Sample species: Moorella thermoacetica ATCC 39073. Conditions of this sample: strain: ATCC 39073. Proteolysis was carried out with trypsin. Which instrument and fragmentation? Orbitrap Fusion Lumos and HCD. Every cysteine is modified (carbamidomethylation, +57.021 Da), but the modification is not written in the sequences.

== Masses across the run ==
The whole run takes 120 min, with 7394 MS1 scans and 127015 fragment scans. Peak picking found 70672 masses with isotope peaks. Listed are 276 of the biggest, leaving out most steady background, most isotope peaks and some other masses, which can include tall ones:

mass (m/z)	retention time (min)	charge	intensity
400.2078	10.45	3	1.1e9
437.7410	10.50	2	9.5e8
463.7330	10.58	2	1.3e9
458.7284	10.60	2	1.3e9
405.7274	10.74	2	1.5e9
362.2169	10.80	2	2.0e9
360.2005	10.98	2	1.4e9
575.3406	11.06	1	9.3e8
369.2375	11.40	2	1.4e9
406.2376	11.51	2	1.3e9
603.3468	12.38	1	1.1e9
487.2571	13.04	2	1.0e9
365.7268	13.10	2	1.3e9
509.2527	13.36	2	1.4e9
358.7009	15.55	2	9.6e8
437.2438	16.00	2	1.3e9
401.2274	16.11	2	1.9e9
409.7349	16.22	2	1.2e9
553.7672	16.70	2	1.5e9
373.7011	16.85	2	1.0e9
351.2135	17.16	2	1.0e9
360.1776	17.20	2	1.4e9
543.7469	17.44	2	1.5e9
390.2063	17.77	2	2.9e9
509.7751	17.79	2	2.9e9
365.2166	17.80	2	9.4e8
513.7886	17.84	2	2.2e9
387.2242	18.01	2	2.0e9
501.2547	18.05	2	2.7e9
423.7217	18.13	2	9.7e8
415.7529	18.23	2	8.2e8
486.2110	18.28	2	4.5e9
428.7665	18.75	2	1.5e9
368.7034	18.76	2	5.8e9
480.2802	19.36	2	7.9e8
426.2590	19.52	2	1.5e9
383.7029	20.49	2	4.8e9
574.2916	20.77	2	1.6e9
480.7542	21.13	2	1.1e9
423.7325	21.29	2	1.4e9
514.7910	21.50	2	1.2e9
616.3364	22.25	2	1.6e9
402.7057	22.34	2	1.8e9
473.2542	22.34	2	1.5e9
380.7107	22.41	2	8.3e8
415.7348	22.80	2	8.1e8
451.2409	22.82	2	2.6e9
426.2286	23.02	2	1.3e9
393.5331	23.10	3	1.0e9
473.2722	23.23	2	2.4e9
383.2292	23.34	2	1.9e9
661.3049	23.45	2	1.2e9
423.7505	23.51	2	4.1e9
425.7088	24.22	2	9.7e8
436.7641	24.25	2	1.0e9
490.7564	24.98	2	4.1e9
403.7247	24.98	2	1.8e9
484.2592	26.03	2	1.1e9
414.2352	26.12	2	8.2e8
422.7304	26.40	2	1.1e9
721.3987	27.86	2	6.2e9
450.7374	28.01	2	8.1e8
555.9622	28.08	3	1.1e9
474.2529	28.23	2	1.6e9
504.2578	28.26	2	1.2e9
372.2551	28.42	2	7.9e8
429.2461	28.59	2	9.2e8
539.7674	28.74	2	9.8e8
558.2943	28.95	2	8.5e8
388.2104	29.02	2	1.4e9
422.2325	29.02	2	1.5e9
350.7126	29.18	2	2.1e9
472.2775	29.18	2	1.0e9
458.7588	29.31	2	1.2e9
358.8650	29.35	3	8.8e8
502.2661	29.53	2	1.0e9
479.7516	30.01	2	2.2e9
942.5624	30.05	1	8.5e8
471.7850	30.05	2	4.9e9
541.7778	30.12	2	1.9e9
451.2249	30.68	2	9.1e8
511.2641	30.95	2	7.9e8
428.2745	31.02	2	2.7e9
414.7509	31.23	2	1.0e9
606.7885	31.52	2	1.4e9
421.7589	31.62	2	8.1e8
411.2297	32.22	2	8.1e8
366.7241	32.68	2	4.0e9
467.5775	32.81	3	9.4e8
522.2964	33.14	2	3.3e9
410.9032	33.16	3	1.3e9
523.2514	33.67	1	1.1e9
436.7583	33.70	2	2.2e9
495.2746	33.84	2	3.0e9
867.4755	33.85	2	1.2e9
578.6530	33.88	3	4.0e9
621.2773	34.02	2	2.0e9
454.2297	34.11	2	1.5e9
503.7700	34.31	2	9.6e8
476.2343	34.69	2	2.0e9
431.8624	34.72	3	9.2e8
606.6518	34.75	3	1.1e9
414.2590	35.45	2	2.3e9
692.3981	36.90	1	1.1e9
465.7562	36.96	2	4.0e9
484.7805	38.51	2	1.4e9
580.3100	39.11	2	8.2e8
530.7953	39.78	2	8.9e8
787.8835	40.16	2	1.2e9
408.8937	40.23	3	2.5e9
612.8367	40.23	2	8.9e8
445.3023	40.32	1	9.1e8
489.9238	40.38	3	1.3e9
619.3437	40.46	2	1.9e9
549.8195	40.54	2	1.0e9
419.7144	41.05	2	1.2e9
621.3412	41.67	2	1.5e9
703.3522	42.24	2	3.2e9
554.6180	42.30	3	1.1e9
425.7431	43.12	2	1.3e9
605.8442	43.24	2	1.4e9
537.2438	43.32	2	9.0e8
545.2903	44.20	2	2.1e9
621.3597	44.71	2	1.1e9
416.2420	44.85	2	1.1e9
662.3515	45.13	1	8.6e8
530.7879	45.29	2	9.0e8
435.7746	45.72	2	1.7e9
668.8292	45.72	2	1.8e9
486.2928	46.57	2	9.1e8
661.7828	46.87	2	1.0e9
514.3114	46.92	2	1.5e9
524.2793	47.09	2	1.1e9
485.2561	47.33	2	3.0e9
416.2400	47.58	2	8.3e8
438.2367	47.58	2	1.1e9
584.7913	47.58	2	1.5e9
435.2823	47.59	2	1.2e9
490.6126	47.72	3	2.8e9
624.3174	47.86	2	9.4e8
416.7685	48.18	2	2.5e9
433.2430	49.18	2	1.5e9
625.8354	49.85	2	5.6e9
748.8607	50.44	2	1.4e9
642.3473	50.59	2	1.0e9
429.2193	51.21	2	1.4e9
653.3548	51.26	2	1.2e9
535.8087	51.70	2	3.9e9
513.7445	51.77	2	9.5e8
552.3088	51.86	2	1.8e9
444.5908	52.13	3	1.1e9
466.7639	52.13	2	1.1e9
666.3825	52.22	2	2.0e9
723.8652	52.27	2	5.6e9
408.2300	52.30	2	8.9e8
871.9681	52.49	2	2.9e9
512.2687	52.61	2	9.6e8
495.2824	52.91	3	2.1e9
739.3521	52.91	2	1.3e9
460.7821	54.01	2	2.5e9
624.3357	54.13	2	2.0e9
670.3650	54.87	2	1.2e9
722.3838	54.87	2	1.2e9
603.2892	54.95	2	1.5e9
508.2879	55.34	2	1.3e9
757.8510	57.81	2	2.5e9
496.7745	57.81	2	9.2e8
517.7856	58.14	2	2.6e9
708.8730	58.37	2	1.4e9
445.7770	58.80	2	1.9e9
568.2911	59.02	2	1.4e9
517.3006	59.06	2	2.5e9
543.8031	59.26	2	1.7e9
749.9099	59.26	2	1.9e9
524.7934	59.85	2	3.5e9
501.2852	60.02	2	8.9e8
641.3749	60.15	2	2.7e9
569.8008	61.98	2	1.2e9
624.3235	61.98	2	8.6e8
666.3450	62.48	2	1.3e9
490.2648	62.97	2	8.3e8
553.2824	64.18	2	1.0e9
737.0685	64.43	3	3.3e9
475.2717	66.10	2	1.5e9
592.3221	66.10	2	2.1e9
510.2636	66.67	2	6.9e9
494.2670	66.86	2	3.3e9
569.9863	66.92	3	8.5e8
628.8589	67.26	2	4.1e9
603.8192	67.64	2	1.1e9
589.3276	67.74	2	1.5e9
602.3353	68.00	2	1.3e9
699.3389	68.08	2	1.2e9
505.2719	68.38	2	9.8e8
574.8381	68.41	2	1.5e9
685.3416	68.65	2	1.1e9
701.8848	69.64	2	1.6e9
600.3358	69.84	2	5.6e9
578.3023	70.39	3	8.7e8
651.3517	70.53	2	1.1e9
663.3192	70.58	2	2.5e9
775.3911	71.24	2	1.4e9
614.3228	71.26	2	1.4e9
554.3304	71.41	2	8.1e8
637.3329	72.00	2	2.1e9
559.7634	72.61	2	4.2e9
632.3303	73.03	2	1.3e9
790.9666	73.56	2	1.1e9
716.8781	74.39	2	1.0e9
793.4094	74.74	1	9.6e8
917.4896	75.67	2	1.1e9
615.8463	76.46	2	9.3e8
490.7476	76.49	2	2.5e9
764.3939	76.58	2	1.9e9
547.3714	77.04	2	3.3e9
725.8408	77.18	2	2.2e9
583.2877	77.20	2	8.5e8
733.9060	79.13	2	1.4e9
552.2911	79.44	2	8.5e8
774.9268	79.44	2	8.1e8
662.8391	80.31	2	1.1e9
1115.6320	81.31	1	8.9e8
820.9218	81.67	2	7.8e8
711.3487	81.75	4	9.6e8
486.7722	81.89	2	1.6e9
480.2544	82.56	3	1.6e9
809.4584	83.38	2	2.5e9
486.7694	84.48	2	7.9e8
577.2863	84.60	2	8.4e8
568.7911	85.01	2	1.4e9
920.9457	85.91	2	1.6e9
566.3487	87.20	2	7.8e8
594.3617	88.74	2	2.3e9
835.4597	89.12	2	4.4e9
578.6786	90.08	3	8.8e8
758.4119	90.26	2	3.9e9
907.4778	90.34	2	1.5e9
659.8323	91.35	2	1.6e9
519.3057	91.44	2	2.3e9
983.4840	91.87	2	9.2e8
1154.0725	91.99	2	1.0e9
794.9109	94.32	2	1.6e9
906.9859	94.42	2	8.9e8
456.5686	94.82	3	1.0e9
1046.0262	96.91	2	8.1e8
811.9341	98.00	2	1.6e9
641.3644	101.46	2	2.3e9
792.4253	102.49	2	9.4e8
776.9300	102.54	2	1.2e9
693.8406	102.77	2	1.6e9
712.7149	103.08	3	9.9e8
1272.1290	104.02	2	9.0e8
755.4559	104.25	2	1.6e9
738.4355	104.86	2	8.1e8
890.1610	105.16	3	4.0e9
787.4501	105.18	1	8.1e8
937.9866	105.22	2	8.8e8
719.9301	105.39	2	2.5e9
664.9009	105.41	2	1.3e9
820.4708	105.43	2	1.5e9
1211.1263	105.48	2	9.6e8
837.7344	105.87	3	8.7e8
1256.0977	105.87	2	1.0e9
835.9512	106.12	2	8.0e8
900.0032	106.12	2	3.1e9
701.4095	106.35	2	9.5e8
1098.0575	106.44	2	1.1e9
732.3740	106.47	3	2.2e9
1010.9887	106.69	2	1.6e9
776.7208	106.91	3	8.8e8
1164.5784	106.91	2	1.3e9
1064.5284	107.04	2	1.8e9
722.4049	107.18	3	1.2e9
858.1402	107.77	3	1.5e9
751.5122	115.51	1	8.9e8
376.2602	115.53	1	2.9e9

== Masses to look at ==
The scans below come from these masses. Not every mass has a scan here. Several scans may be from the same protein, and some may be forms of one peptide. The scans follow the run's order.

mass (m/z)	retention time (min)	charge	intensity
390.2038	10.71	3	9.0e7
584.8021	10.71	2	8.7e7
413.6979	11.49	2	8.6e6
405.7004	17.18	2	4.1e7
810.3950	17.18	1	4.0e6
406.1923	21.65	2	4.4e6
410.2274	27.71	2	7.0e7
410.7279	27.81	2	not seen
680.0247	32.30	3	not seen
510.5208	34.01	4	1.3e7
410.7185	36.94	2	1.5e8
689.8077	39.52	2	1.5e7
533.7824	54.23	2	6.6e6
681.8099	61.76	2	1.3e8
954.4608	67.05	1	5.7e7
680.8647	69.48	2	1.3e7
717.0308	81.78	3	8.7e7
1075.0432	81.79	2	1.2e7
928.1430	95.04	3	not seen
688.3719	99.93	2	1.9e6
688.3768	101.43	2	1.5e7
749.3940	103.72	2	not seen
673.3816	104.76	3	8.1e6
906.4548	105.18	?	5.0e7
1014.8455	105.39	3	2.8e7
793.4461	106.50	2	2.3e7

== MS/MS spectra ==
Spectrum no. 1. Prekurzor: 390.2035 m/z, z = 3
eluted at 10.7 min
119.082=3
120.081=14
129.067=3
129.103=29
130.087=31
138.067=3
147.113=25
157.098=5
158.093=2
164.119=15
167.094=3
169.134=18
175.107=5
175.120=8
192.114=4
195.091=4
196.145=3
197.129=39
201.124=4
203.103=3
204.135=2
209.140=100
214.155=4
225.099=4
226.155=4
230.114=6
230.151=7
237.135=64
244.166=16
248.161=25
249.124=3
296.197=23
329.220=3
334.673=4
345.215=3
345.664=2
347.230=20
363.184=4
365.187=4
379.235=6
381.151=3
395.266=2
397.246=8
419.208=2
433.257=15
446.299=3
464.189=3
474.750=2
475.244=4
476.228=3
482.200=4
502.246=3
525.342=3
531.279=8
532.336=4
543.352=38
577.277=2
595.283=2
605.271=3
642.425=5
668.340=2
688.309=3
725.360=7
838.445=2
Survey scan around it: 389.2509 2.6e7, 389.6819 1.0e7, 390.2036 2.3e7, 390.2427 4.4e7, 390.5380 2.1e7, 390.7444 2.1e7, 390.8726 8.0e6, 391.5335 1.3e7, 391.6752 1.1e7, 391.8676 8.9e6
Sequences that fit:
#1 TTQIGHGETPK	99%
From: Ornithine carbamoyltransferase (Moth_1996, Q2RGZ7)
Ions assigned: 147.11: y1; 244.17: y2; 345.22: y3; 531.28: y5; 668.34: y6; 334.67: y6(2+); 725.36: y7; 363.18: y7(2+); 838.45: y8; 203.10: b2; 129.10: y1-18; 130.09: y1-17; 226.16: y2-18; 474.75: y9-18(2+); 475.24: y9-17(2+); 175.11: a2
Looks chimeric with: HVPVVTK, charge 2, m/z 390.24; its peaks: 237.14: b2; 248.16: y2; 347.23: y3; 433.26: b4; 446.30: y4; 543.35: y5; 642.43: y6

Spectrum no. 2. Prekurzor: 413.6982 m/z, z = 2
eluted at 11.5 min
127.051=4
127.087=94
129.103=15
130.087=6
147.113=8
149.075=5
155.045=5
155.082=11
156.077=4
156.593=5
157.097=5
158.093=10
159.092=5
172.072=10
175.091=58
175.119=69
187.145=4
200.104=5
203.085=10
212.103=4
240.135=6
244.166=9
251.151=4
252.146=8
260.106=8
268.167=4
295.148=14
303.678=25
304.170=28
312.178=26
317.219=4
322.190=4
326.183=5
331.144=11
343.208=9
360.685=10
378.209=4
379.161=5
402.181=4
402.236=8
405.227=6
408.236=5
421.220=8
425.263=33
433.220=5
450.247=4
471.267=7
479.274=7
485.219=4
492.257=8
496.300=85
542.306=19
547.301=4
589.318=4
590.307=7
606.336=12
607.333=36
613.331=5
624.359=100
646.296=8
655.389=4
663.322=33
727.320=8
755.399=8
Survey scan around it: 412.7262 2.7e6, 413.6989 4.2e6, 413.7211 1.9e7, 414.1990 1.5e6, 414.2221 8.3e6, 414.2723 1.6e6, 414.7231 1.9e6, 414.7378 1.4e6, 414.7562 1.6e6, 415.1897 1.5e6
Sequences that fit:
#1 VGNAYM[Oxidation]R	90%
From: Ornithine carbamoyltransferase (Moth_1996, Q2RGZ7)
Ions assigned: 175.12: y1; 485.22: y3; 727.32: y6; 157.10: b2; 158.09: y1-17; 421.22: y3-64; 492.26: y4-64; 663.32: y6-64; 129.10: a2
Looks chimeric with: AMQALHR, charge 2, m/z 413.72; its peaks: 203.09: b2; 312.18: y2; 331.14: b3; 402.18: b4; 425.26: y3; 496.30: y4; 624.36: y5; 755.40: y6

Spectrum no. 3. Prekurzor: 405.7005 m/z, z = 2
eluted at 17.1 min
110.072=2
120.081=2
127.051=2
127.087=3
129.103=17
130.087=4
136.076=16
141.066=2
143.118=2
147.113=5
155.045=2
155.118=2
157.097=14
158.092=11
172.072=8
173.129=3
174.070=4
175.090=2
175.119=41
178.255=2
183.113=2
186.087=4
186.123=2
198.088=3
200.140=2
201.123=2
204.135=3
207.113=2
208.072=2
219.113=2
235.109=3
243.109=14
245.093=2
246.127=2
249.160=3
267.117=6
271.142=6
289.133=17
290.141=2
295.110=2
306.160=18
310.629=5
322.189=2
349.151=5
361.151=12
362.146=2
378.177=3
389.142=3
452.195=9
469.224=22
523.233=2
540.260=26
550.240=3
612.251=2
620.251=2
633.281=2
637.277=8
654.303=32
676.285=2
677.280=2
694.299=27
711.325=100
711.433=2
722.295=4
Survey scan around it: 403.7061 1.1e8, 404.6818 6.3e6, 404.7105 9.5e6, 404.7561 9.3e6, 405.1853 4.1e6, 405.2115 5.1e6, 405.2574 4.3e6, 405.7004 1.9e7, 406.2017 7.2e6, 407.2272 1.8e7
Compared with scan 2, this peptide measures about 16.00 Da lighter. Shared peaks include scan 2's b2 and y1. Moved by the same mass: that scan's y3 to 469.22, y6 to 711.33.
Sequences that fit:
#1 VGNAYMR	99%
From: Ornithine carbamoyltransferase (Moth_1996, Q2RGZ7)
Ions assigned: 175.12: y1; 306.16: y2; 469.22: y3; 540.26: y4; 654.30: y5; 711.33: y6; 157.10: b2; 271.14: b3; 158.09: y1-17; 289.13: y2-17; 452.20: y3-17; 523.23: y4-17; 637.28: y5-17; 694.30: y6-17; 129.10: a2; 172.07: GN internal; 186.09: NA internal; 207.11: AY-28 internal; 235.11: AY internal; 243.11: GNA internal; 267.12: YM-28 internal; 295.11: YM internal; 349.15: NAY internal; 136.08: imm. Y

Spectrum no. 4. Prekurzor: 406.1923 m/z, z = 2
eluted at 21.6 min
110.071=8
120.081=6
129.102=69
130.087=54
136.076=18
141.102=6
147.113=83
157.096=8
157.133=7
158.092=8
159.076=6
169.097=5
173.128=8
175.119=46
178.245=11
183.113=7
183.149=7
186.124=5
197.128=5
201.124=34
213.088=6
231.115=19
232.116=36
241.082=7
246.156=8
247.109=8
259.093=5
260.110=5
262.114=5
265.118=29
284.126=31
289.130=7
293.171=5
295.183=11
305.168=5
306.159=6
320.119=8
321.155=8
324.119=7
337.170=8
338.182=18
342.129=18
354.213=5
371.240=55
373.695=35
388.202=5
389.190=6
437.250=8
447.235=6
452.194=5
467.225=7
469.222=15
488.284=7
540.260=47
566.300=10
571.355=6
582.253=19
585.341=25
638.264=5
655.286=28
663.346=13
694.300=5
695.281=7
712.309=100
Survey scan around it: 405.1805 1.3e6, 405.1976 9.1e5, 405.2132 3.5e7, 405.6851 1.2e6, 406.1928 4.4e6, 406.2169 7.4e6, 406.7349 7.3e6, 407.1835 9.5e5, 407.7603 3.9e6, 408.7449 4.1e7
Against scan 3, the neutral mass is about 0.98 Da heavier. Shared peaks include that scan's b2, y1, y2, y3 and y4. Moved by the same mass: that scan's y5 to 655.29, y6 to 712.31.
Sequences that fit:
#1 VGN[Deamidated]AYMR	99%
From: Ornithine carbamoyltransferase (Moth_1996, Q2RGZ7)
Ions assigned: 175.12: y1; 306.16: y2; 469.22: y3; 540.26: y4; 655.29: y5; 712.31: y6; 157.10: b2; 158.09: y1-17; 289.13: y2-17; 452.19: y3-17; 638.26: y5-17; 695.28: y6-17; 129.10: a2; 136.08: imm. Y

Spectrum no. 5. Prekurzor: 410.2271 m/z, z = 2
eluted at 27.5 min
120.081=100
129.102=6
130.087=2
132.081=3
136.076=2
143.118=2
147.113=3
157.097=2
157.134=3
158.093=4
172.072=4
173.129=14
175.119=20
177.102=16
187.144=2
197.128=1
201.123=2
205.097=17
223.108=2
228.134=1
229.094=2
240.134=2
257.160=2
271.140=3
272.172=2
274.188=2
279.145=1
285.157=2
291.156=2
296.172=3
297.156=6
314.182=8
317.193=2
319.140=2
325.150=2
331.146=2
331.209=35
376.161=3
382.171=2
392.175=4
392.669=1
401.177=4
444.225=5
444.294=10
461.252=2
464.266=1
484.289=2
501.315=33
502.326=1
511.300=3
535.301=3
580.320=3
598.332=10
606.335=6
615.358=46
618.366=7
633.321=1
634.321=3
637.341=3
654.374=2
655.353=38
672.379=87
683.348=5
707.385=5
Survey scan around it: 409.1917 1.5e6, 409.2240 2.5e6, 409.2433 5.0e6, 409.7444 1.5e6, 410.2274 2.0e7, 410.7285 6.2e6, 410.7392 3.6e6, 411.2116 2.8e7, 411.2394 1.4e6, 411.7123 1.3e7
Sequences that fit:
#1 FGNGIGVR	99%
From: Ornithine carbamoyltransferase (Moth_1996, Q2RGZ7)
Ions assigned: 175.12: y1; 274.19: y2; 331.21: y3; 444.29: y4; 501.32: y5; 615.36: y6; 672.38: y7; 205.10: b2; 319.14: b3; 376.16: b4; 158.09: y1-17; 257.16: y2-17; 314.18: y3-17; 484.29: y5-17; 598.33: y6-17; 655.35: y7-17; 177.10: a2; 129.10: GV-28 internal; 157.10: GV internal; 172.07: GN internal; 228.13: GIG internal; 229.09: GNG internal; 285.16: NGI internal; 120.08: imm. F
Looks chimeric with: ITAAFAAR, charge 2, m/z 410.74; its peaks: 317.19: y3; 464.27: y4; 535.30: y5; 606.34: y6; 707.39: y7

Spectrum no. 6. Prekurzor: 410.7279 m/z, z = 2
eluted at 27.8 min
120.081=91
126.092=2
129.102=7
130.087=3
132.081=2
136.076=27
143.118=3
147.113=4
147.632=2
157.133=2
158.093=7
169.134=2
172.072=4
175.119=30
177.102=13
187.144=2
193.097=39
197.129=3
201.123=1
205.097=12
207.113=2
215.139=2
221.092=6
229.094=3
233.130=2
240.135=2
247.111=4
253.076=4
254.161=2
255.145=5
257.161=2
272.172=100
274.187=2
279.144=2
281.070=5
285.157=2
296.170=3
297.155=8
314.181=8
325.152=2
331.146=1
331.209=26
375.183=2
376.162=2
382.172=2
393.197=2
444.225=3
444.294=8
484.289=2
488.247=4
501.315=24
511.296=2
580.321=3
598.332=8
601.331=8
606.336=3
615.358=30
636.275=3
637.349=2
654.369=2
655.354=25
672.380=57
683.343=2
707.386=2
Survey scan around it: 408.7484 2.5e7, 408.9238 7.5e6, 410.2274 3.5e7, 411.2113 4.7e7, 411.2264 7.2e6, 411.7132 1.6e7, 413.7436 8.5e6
Sequences that fit:
#1 FGNGIGVR selected as M+1	99%
From: Ornithine carbamoyltransferase (Moth_1996, Q2RGZ7)
Ions assigned: 175.12: y1; 274.19: y2; 331.21: y3; 444.29: y4; 501.32: y5; 615.36: y6; 672.38: y7; 205.10: b2; 376.16: b4; 158.09: y1-17; 257.16: y2-17; 314.18: y3-17; 484.29: y5-17; 598.33: y6-17; 655.35: y7-17; 177.10: a2; 172.07: GN internal; 229.09: GNG internal; 285.16: NGI internal; 120.08: imm. F

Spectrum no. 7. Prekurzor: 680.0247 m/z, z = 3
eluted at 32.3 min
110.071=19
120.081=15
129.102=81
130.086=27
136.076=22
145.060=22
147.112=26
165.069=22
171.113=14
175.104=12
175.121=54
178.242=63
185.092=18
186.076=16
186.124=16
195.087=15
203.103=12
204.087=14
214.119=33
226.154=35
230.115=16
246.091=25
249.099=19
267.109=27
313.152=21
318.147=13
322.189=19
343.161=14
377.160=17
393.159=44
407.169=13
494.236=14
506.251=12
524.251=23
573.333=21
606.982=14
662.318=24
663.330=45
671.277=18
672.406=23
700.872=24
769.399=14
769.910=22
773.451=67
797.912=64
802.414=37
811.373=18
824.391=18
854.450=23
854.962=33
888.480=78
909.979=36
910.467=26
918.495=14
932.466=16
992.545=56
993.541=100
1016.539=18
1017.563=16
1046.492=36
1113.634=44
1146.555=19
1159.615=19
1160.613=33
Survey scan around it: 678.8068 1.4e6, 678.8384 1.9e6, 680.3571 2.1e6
Relative to scan 1, the neutral mass is about 869.46 Da heavier. Shared peaks include that scan's b2. Shifted by that mass, divided by the ion's charge: that scan's y2 to 1113.63 (y10 here), y6(2+) to 769.40 (y14(2+) here), y7(2+) to 797.91 (y15(2+) here).
Sequences that fit:
#1 TTQIGHGETPKDTVEVLGR	99%
From: Ornithine carbamoyltransferase (Moth_1996, Q2RGZ7)
Ions assigned: 175.12: y1; 573.33: y5; 672.41: y6; 773.45: y7; 888.48: y8; 1113.63: y10; 700.87: y13(2+); 769.40: y14(2+); 797.91: y15(2+); 854.45: y16(2+); 918.50: y17(2+); 203.10: b2; 824.39: b8; 932.47: b18(2+); 909.98: y17-17(2+); 185.09: b2-18; 313.15: b3-18; 110.07: imm. H

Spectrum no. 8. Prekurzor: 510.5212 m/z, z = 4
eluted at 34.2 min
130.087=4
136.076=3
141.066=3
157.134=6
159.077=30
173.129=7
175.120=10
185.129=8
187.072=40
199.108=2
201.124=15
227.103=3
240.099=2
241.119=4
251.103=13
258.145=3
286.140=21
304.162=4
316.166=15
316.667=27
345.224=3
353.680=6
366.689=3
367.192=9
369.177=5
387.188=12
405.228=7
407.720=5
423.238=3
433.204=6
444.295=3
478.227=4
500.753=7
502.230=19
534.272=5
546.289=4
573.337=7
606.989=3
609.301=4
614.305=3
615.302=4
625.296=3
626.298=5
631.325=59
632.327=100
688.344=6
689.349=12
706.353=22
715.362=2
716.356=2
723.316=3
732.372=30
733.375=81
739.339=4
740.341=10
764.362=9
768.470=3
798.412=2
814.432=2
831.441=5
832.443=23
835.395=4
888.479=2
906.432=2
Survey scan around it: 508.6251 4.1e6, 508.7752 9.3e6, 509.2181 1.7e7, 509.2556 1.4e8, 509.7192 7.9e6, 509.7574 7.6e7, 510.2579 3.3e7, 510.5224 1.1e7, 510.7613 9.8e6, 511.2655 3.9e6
Sequences that fit:
#1 TTQIGHGETPKDTVEVLGR selected as M+1	50%
From: Ornithine carbamoyltransferase (Moth_1996, Q2RGZ7), if the peptide is right
Ions assigned: 175.12: y1; 345.22: y3; 444.30: y4; 573.34: y5; 888.48: y8; 733.38: b14(2+)

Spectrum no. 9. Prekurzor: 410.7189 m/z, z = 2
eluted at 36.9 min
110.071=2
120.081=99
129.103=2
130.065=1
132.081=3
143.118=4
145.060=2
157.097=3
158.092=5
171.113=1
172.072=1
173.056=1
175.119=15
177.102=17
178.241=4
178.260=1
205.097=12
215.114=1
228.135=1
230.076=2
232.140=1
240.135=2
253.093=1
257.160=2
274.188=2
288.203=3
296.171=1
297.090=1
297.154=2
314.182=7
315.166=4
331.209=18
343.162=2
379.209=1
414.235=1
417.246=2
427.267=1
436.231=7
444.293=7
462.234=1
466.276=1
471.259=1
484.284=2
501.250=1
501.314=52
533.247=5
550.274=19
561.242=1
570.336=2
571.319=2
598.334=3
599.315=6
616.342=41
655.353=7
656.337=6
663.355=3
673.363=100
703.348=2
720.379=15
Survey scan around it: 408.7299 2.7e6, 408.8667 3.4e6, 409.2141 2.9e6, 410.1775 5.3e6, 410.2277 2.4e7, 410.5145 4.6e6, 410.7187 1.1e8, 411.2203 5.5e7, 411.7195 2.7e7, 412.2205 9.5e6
Against scan 5, this peptide measures about 0.98 Da heavier. The peaks in common include scan 5's b2, y1, y2, y3, y4 and y5. Moved by the same mass: scan 5's y6 to 616.34, y7 to 673.36.
Sequences that fit:
#1 FGN[Deamidated]GIGVR	99%
From: Ornithine carbamoyltransferase (Moth_1996, Q2RGZ7)
Ions assigned: 175.12: y1; 274.19: y2; 331.21: y3; 444.29: y4; 501.31: y5; 616.34: y6; 673.36: y7; 205.10: b2; 158.09: y1-17; 257.16: y2-17; 314.18: y3-17; 427.27: y4-17; 484.28: y5-17; 599.32: y6-17; 656.34: y7-17; 177.10: a2; 129.10: GV-28 internal; 143.12: GI-28 internal; 145.06: GN[Deamidated]-28 internal; 157.10: GV internal; 171.11: GI internal; 173.06: GN[Deamidated] internal; 228.14: GIG internal; 230.08: GN[Deamidated]G internal; 343.16: GN[Deamidated]GI internal; 120.08: imm. F

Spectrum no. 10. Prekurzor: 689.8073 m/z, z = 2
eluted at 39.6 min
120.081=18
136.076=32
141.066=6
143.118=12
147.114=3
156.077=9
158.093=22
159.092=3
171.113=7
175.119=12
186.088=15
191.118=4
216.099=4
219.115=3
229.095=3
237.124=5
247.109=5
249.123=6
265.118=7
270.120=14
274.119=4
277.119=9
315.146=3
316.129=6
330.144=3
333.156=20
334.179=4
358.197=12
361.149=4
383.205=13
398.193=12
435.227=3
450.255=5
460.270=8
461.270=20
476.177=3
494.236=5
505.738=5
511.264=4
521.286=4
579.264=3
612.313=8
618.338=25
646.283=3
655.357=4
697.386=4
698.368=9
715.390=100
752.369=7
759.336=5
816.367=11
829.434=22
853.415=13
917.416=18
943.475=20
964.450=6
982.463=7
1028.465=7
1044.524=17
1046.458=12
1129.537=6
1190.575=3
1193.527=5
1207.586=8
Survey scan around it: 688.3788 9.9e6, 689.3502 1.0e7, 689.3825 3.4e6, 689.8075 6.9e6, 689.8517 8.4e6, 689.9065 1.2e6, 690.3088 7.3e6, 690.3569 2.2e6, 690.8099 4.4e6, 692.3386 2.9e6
Sequences that fit:
#1 NAFETGM[Oxidation]TQLGGH	99%
From: Ornithine carbamoyltransferase (Moth_1996, Q2RGZ7)
Ions assigned: 156.08: y1; 270.12: y3; 383.21: y4; 511.26: y5; 612.31: y6; 816.37: y8; 917.42: y9; 1046.46: y10; 1193.53: y11; 186.09: b2; 333.16: b3; 494.24: y5-17; 752.37: y8-64; 853.42: y9-64; 982.46: y10-64; 315.15: b3-18; 316.13: b3-17; 158.09: a2; 120.08: imm. F

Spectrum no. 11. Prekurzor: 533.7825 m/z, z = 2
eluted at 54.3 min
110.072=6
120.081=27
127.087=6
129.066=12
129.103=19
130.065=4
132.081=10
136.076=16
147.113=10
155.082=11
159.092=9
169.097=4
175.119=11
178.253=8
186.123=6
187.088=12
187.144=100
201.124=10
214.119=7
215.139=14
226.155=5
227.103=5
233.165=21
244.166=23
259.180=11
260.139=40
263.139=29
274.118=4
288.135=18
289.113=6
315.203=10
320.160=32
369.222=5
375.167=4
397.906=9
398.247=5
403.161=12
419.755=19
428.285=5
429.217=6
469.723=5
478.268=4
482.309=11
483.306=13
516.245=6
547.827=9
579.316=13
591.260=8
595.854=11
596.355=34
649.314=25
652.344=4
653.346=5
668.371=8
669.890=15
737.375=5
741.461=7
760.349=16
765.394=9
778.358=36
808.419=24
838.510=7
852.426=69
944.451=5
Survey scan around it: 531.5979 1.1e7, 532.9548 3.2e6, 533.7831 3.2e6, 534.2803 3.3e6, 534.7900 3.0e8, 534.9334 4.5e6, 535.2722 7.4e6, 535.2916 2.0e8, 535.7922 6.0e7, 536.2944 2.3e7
Sequences that fit:
#1 TISWTYAPK	99%
From: Ornithine carbamoyltransferase (Moth_1996, Q2RGZ7)
Ions assigned: 147.11: y1; 244.17: y2; 315.20: y3; 478.27: y4; 579.32: y5; 765.39: y6; 852.43: y7; 215.14: b2; 129.10: y1-18; 226.16: y2-18; 187.14: a2; 375.17: SWT internal; 136.08: imm. Y; 159.09: imm. W

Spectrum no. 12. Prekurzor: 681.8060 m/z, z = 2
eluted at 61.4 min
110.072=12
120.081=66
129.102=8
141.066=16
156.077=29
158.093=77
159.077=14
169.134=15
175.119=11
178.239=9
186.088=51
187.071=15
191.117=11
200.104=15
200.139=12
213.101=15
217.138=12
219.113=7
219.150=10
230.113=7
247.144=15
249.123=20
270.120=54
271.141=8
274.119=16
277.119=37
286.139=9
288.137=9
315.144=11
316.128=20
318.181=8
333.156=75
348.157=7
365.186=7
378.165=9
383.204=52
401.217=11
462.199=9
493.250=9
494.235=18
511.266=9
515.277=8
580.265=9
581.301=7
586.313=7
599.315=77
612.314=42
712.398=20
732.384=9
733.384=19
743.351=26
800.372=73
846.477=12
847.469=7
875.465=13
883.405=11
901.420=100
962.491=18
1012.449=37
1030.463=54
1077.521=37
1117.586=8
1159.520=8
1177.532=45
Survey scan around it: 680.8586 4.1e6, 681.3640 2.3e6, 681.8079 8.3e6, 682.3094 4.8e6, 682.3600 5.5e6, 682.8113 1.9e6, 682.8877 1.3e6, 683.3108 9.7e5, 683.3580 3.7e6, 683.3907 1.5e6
Compared with scan 10, the neutral mass is about 16.00 Da lighter. The peaks in common include that scan's b2, b3, y1, y3, y4, y5 and y6. Shifted by that mass: scan 10's y8 to 800.37, y9 to 901.42, y10 to 1030.46, y11 to 1177.53.
Sequences that fit:
#1 NAFETGMTQLGGH	99%
From: Ornithine carbamoyltransferase (Moth_1996, Q2RGZ7)
Ions assigned: 156.08: y1; 213.10: y2; 270.12: y3; 383.20: y4; 511.27: y5; 612.31: y6; 743.35: y7; 800.37: y8; 901.42: y9; 1030.46: y10; 1177.53: y11; 186.09: b2; 333.16: b3; 462.20: b4; 494.24: y5-17; 883.41: y9-18; 1012.45: y10-18; 1159.52: y11-18; 580.27: y11-18(2+); 315.14: b3-18; 316.13: b3-17; 158.09: a2; 141.07: TG-18 internal; 159.08: TG internal; 191.12: AF-28 internal; 219.11: AF internal; 230.11: TQ internal; 249.12: FE-28 internal; 277.12: FE internal; 348.16: AFE internal; 378.17: FET internal; 110.07: imm. H; 120.08: imm. F

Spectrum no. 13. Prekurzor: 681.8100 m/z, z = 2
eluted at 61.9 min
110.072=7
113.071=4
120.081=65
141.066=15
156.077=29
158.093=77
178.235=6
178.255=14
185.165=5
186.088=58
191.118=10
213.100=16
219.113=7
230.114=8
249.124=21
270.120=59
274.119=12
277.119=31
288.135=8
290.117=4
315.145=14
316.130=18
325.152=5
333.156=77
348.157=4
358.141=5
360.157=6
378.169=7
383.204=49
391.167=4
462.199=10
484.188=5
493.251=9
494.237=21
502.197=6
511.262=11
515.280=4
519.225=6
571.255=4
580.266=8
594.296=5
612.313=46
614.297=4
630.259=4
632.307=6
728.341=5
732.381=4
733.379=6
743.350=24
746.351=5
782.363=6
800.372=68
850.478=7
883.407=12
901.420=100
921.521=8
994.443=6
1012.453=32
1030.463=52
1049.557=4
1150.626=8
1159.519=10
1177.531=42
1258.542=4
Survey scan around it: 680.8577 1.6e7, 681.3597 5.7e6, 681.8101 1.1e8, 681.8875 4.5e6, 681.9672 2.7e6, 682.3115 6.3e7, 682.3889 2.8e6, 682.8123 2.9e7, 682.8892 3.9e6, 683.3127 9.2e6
Same precursor as scan 12 and at about the same time. The peaks in common include scan 12's y4, y5, y6, y7, y8, y9, y10 and y11.
Sequences that fit:
#1 NAFETGMTQLGGH	99%
From: Ornithine carbamoyltransferase (Moth_1996, Q2RGZ7)
Ions assigned: 156.08: y1; 213.10: y2; 270.12: y3; 383.20: y4; 511.26: y5; 612.31: y6; 743.35: y7; 800.37: y8; 901.42: y9; 1030.46: y10; 1177.53: y11; 186.09: b2; 333.16: b3; 462.20: b4; 494.24: y5-17; 594.30: y6-18; 782.36: y8-18; 883.41: y9-18; 1012.45: y10-18; 1159.52: y11-18; 580.27: y11-18(2+); 315.15: b3-18; 316.13: b3-17; 158.09: a2; 191.12: AF-28 internal; 219.11: AF internal; 230.11: TQ internal; 249.12: FE-28 internal; 277.12: FE internal; 290.12: TGM internal; 348.16: AFE internal; 360.16: FET-18 internal; 378.17: FET internal; 391.17: TGMT internal; 110.07: imm. H; 120.08: imm. F

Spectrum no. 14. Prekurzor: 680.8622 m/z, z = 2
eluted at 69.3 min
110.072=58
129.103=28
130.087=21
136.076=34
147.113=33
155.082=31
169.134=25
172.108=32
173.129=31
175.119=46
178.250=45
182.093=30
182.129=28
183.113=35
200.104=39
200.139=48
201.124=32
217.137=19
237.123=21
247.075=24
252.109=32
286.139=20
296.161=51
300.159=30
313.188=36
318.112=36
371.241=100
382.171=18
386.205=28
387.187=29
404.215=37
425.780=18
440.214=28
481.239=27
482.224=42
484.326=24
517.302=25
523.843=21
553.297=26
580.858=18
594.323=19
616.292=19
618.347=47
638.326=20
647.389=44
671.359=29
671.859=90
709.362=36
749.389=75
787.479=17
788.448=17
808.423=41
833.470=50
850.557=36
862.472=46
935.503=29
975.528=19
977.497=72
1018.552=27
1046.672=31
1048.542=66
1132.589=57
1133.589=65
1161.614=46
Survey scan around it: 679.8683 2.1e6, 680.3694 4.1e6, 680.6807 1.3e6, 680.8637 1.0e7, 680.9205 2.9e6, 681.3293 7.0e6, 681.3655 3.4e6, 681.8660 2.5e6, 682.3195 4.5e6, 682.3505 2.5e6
Sequences that fit:
#1 QALADIMTIQEK	99%
From: Ornithine carbamoyltransferase (Moth_1996, Q2RGZ7)
Ions assigned: 147.11: y1; 404.22: y3; 517.30: y4; 618.35: y5; 749.39: y6; 862.47: y7; 977.50: y8; 1048.54: y9; 1161.61: y10; 200.10: b2; 313.19: b3; 129.10: y1-18; 130.09: y1-17; 386.21: y3-18; 387.19: y3-17; 182.09: b2-18; 296.16: b3-17; 481.24: b5-18; 482.22: b5-17; 594.32: b6-18; 172.11: a2; 671.86: p-18(2+)

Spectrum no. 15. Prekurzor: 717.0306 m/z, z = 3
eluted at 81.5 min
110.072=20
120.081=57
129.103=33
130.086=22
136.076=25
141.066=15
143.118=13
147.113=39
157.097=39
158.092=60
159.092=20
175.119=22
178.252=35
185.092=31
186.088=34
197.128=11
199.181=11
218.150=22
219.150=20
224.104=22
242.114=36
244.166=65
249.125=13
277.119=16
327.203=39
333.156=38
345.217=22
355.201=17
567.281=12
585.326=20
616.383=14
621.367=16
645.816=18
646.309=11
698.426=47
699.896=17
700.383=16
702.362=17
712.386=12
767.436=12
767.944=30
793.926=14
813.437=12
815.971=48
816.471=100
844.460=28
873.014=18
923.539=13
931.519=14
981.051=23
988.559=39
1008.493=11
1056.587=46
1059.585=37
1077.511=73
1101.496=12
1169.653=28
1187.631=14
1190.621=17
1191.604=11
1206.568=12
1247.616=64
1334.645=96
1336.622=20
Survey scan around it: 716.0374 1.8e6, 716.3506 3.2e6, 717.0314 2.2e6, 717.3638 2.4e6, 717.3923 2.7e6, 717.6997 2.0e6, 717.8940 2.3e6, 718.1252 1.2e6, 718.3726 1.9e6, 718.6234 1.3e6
Compared with scan 13, the neutral mass is about 786.46 Da heavier. Recurring here: scan 13's b2 and b3. Shifted by that mass: scan 13's y3 to 1056.59 (y10 here), y4 to 1169.65 (y11 here).
Sequences that fit:
#1 NAFETGMTQLGGHAIYLTPK	99%
From: Ornithine carbamoyltransferase (Moth_1996, Q2RGZ7)
Ions assigned: 147.11: y1; 244.17: y2; 345.22: y3; 621.37: y5; 1056.59: y10; 1169.65: y11; 585.33: y11(2+); 699.90: y13(2+); 793.93: y15(2+); 844.46: y16(2+); 186.09: b2; 333.16: b3; 129.10: y1-18; 130.09: y1-17; 327.20: y3-18; 158.09: a2; 110.07: imm. H; 120.08: imm. F; 136.08: imm. Y

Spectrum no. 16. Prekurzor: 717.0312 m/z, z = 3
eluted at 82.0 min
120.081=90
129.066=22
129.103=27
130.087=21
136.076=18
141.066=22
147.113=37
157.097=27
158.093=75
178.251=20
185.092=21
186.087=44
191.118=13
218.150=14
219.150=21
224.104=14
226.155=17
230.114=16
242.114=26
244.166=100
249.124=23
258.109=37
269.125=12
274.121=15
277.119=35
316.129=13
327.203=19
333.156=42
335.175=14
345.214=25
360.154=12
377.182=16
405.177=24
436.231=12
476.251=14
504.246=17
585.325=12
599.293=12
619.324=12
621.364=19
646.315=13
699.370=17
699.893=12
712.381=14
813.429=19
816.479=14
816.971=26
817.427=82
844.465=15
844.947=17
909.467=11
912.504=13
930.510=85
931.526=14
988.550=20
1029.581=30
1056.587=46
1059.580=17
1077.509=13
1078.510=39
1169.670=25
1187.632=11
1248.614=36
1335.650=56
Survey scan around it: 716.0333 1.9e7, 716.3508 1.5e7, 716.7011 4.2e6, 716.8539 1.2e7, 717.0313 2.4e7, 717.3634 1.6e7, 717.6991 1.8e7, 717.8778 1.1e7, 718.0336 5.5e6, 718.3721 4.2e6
The same precursor as scan 15 and at about the same time. The peaks in common include that scan's b3, y1, y2, y3, y5, y10, y11 and y13(2+).
Sequences that fit:
#1 NAFETGMTQLGGHAIYLTPK	90%
From: Ornithine carbamoyltransferase (Moth_1996, Q2RGZ7)
Ions assigned: 147.11: y1; 244.17: y2; 345.21: y3; 621.36: y5; 1056.59: y10; 1169.67: y11; 699.89: y13(2+); 186.09: b2; 333.16: b3; 129.10: y1-18; 130.09: y1-17; 226.16: y2-18; 327.20: y3-18; 316.13: b3-17; 158.09: a2; 120.08: imm. F; 136.08: imm. Y
Looks chimeric with: FVQAGSEVSALLGR, charge 2, m/z 717.39; its peaks: 931.53: y9; 988.55: y10; 1059.58: y11; 1187.63: y12

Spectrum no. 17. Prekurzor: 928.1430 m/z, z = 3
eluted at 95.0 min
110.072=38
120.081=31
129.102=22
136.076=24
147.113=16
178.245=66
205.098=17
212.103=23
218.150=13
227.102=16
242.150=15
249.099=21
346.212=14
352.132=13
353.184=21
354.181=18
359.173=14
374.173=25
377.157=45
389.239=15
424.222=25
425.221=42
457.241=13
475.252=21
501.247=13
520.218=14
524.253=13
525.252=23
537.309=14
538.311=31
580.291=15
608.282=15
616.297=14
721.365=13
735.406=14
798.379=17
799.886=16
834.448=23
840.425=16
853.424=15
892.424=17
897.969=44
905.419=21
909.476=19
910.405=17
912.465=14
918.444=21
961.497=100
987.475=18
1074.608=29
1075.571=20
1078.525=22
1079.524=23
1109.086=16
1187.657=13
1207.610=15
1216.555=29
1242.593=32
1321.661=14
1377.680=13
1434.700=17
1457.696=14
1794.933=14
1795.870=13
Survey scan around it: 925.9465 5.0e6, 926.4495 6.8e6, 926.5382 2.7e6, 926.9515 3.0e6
Sequences that fit:
#1 FGM[Oxidation]NVTLAHPPEFHLLPEFIEQAK selected as M+1	99%
From: Ornithine carbamoyltransferase (Moth_1996, Q2RGZ7)
Ions assigned: 147.11: y1; 218.15: y2; 346.21: y3; 475.25: y4; 735.41: y6; 961.50: y8; 1187.66: y10; 1794.93: y15; 897.97: y15(2+); 1109.09: y19(2+); 205.10: b2; 352.13: b3; 987.48: b9; 1457.70: b13; 129.10: y1-18; 457.24: y4-18; 424.22: y7-17(2+); 501.25: b5-64; 374.17: PEF internal; 608.28: PPEFH internal; 616.30: PEFIE internal; 721.37: PPEFHL internal; 110.07: imm. H; 120.08: imm. F

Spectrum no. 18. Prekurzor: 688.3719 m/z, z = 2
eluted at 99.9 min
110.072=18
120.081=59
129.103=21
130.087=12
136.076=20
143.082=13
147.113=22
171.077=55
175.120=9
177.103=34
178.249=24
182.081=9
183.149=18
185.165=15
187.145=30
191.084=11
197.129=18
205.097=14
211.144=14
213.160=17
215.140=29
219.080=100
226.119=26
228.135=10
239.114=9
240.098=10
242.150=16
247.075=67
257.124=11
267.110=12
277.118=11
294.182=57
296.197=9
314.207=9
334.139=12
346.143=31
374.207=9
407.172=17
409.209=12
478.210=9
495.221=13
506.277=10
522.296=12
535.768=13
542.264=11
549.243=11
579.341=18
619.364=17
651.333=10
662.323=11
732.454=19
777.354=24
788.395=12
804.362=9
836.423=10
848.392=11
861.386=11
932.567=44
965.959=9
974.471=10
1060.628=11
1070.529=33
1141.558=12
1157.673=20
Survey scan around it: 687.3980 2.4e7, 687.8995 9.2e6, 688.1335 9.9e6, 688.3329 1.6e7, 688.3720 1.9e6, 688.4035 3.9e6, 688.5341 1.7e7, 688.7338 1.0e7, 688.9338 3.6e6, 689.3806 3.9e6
Sequences that fit:
#1 SMPQSLILLMSR	90%
From: Ornithine carbamoyltransferase (Moth_1996, Q2RGZ7)
Ions assigned: 175.12: y1; 506.28: y4; 619.36: y5; 732.45: y6; 932.57: y8; 1060.63: y9; 1157.67: y10; 579.34: y10(2+); 219.08: b2; 522.30: y9-17(2+); 191.08: a2; 296.20: SLI-18 internal; 314.21: SLI internal

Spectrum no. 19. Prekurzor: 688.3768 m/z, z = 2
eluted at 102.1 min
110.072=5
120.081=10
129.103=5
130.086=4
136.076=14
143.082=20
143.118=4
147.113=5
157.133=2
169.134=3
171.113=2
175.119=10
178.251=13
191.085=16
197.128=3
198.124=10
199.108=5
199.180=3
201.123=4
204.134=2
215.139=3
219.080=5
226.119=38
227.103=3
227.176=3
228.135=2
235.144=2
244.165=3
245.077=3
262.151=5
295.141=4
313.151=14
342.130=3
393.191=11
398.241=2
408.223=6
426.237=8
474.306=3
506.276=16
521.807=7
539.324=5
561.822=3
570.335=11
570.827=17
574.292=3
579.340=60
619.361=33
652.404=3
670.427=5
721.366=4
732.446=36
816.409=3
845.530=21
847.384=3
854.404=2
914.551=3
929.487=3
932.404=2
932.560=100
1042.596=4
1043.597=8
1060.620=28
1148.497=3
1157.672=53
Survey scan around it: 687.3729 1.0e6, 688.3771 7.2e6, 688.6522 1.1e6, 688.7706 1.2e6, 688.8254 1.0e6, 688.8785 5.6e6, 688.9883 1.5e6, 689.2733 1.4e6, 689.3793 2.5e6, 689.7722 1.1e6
The same precursor as scan 18, but 2 min later. The peaks in common include that scan's y1, y4, y5, y6, y8, y9, y10 and y10(2+).
Sequences that fit:
#1 SMPQSLILLMSR	99%
From: Ornithine carbamoyltransferase (Moth_1996, Q2RGZ7)
Ions assigned: 175.12: y1; 262.15: y2; 393.19: y3; 506.28: y4; 619.36: y5; 732.45: y6; 845.53: y7; 932.56: y8; 1060.62: y9; 1157.67: y10; 579.34: y10(2+); 219.08: b2; 914.55: y8-18; 1043.60: y9-17; 521.81: y9-18(2+); 570.34: y10-18(2+); 570.83: y10-17(2+); 191.09: a2; 198.12: PQ-28 internal; 199.18: LI-28 internal; 201.12: SL internal; 226.12: PQ internal; 227.18: LI internal; 295.14: PQS-18 internal; 313.15: PQS internal; 426.24: PQSL internal; 652.40: PQSLIL internal

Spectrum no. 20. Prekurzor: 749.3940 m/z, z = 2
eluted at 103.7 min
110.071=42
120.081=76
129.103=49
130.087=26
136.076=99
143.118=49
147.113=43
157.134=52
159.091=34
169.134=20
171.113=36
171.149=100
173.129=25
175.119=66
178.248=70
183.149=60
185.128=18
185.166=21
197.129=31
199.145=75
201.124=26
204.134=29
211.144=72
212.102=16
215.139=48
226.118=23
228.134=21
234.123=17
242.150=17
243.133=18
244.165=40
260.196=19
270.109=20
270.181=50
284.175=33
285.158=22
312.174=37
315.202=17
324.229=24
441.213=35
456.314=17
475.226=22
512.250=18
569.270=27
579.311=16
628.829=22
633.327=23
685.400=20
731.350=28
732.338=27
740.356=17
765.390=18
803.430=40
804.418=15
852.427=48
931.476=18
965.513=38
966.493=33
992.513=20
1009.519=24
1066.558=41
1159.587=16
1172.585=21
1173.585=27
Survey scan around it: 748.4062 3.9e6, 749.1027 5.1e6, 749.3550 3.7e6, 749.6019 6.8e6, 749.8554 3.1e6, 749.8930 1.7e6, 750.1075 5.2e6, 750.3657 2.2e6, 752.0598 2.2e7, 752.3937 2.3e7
Compared with scan 11, the neutral mass is about 431.22 Da heavier. Shared peaks include that scan's y1, y2, y3, y5, y6 and y7.
Sequences that fit:
#1 GLNFTISWTYAPK	99%
From: Ornithine carbamoyltransferase (Moth_1996, Q2RGZ7)
Ions assigned: 147.11: y1; 244.17: y2; 315.20: y3; 579.31: y5; 765.39: y6; 852.43: y7; 965.51: y8; 1066.56: y9; 171.11: b2; 285.16: b3; 129.10: y1-18; 130.09: y1-17; 143.12: a2; 120.08: imm. F; 136.08: imm. Y; 159.09: imm. W

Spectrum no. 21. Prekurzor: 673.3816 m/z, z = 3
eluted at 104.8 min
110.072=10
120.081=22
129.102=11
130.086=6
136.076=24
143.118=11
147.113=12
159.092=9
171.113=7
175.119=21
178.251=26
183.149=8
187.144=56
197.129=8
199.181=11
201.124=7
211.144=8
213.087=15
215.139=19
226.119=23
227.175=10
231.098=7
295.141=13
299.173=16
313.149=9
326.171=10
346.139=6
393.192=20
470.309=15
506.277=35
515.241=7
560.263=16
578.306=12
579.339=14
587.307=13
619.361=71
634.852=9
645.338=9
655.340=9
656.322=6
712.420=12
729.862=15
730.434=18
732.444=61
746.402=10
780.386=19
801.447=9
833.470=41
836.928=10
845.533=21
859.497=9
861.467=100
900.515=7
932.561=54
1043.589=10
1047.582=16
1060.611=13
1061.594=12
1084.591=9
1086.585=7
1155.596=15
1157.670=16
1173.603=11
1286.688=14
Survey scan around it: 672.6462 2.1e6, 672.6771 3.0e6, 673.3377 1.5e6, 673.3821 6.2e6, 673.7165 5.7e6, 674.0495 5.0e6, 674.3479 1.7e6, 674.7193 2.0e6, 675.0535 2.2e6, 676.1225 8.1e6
Relative to scan 19, the neutral mass is about 642.38 Da heavier. The peaks in common include that scan's y4, y5, y6, y7, y8, y9, y10 and y10(2+). Shifted by that mass: scan 19's b2 to 861.47 (b7 here).
Sequences that fit:
#1 YIRPLSMPQSLILLMSR	99%
From: Ornithine carbamoyltransferase (Moth_1996, Q2RGZ7)
Ions assigned: 175.12: y1; 393.19: y3; 506.28: y4; 619.36: y5; 732.44: y6; 845.53: y7; 932.56: y8; 1060.61: y9; 1157.67: y10; 579.34: y10(2+); 730.43: b6; 861.47: b7; 1086.59: b9; 1173.60: b10; 587.31: b10(2+); 1286.69: b11; 1043.59: y9-17; 712.42: b6-18; 1155.60: b10-18; 578.31: b10-18(2+); 634.85: b11-18(2+); 833.47: a7; 183.15: PL-28 internal; 199.18: LI-28 internal; 201.12: LS internal; 211.14: PL internal; 226.12: PQ internal; 227.18: LI internal; 295.14: PQS-18 internal; 313.15: PQS internal; 136.08: imm. Y

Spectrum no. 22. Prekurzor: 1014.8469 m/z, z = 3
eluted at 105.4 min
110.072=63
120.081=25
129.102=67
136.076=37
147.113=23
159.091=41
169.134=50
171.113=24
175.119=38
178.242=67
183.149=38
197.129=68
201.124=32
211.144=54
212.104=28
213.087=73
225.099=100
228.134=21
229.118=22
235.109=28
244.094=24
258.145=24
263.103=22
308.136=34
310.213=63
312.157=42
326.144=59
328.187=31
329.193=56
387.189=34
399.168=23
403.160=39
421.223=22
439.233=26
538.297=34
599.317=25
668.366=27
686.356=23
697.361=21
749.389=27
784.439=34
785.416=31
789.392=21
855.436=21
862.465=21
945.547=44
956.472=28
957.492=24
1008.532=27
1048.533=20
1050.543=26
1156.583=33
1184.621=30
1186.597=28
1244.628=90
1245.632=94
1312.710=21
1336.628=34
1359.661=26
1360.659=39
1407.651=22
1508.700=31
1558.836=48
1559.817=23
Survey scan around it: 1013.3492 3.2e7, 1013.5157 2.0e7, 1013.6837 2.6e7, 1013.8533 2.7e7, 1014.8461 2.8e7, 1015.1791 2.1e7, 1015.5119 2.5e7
Relative to scan 14, this peptide measures about 1681.81 Da heavier. Shared peaks include that scan's y1, y6, y7 and y9.
Sequences that fit:
#1 IPVINMQCDLYHPTQALADIMTIQEK	90%
From: Ornithine carbamoyltransferase (Moth_1996, Q2RGZ7)
Ions assigned: 147.11: y1; 749.39: y6; 862.47: y7; 1048.53: y9; 1558.84: y14; 211.14: b2; 310.21: b3; 956.47: b8; 129.10: y1-18; 258.15: y2-18; 387.19: y3-17; 183.15: a2; 110.07: imm. H; 136.08: imm. Y

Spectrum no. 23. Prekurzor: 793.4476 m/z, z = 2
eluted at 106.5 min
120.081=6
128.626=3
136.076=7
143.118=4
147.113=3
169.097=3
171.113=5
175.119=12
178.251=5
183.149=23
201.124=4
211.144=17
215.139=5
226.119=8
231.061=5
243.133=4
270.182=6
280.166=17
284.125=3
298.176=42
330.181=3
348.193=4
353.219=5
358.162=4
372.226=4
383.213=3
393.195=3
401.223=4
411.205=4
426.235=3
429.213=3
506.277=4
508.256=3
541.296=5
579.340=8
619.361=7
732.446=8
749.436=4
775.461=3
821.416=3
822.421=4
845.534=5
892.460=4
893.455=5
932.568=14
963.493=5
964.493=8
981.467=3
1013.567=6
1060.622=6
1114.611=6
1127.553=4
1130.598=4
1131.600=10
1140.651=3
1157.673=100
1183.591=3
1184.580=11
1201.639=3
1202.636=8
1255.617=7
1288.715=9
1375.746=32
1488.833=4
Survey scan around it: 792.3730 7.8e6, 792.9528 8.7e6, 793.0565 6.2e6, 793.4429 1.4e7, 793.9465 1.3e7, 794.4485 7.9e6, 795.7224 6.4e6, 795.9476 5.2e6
Relative to scan 19, the neutral mass is about 210.14 Da heavier. Recurring here: that scan's y4, y5, y6, y7, y8, y9, y10 and y10(2+).
Sequences that fit:
#1 PLSMPQSLILLMSR	99%
From: Ornithine carbamoyltransferase (Moth_1996, Q2RGZ7)
Ions assigned: 175.12: y1; 393.20: y3; 506.28: y4; 619.36: y5; 732.45: y6; 845.53: y7; 932.57: y8; 1060.62: y9; 1157.67: y10; 579.34: y10(2+); 1288.72: y11; 1375.75: y12; 1488.83: y13; 211.14: b2; 298.18: b3; 1140.65: y10-17; 280.17: b3-18; 411.21: b4-18; 508.26: b5-18; 183.15: a2; 270.18: a3; 201.12: LS internal; 226.12: PQ internal; 426.24: PQSL internal

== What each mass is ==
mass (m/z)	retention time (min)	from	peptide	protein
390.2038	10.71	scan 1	TTQIGHGETPK	Ornithine carbamoyltransferase (Q2RGZ7)
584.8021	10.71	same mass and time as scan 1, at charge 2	TTQIGHGETPK	Ornithine carbamoyltransferase (Q2RGZ7)
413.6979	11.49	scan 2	VGNAYM[Oxidation]R	Ornithine carbamoyltransferase (Q2RGZ7)
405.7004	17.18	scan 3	VGNAYMR	Ornithine carbamoyltransferase (Q2RGZ7)
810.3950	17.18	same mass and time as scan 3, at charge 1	VGNAYMR	Ornithine carbamoyltransferase (Q2RGZ7)
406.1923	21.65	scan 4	VGN[Deamidated]AYMR	Ornithine carbamoyltransferase (Q2RGZ7)
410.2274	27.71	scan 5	FGNGIGVR	Ornithine carbamoyltransferase (Q2RGZ7)
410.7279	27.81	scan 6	FGNGIGVR selected as M+1	Ornithine carbamoyltransferase (Q2RGZ7)
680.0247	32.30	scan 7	TTQIGHGETPKDTVEVLGR	Ornithine carbamoyltransferase (Q2RGZ7)
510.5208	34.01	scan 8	TTQIGHGETPKDTVEVLGR selected as M+1 (uncertain)	Ornithine carbamoyltransferase (Q2RGZ7), if the peptide is right
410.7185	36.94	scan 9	FGN[Deamidated]GIGVR	Ornithine carbamoyltransferase (Q2RGZ7)
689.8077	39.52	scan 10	NAFETGM[Oxidation]TQLGGH	Ornithine carbamoyltransferase (Q2RGZ7)
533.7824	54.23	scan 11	TISWTYAPK	Ornithine carbamoyltransferase (Q2RGZ7)
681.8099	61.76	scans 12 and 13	NAFETGMTQLGGH	Ornithine carbamoyltransferase (Q2RGZ7)
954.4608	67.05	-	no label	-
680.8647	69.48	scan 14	QALADIMTIQEK	Ornithine carbamoyltransferase (Q2RGZ7)
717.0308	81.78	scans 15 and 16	NAFETGMTQLGGHAIYLTPK	Ornithine carbamoyltransferase (Q2RGZ7)
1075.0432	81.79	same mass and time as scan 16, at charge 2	NAFETGMTQLGGHAIYLTPK	Ornithine carbamoyltransferase (Q2RGZ7)
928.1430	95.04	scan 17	FGM[Oxidation]NVTLAHPPEFHLLPEFIEQAK selected as M+1	Ornithine carbamoyltransferase (Q2RGZ7)
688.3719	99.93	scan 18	SMPQSLILLMSR	Ornithine carbamoyltransferase (Q2RGZ7)
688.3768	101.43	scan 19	SMPQSLILLMSR	Ornithine carbamoyltransferase (Q2RGZ7)
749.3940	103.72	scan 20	GLNFTISWTYAPK	Ornithine carbamoyltransferase (Q2RGZ7)
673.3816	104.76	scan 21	YIRPLSMPQSLILLMSR	Ornithine carbamoyltransferase (Q2RGZ7)
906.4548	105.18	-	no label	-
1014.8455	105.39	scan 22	IPVINMQCDLYHPTQALADIMTIQEK	Ornithine carbamoyltransferase (Q2RGZ7)
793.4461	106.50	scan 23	PLSMPQSLILLMSR	Ornithine carbamoyltransferase (Q2RGZ7)

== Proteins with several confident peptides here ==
- Scans 1, 2, 3, 4, 5, 6, 7, 9, 10, 11, 12, 13, 14, 15, 16, 17, 18, 19, 20, 21, 22 and 23: 14 peptides of Ornithine carbamoyltransferase (Moth_1996, Q2RGZ7). These scans cover residues 62-108, 114-120, 128-153 and 160-213 of its 326 residues. Scan 8 may belong here too.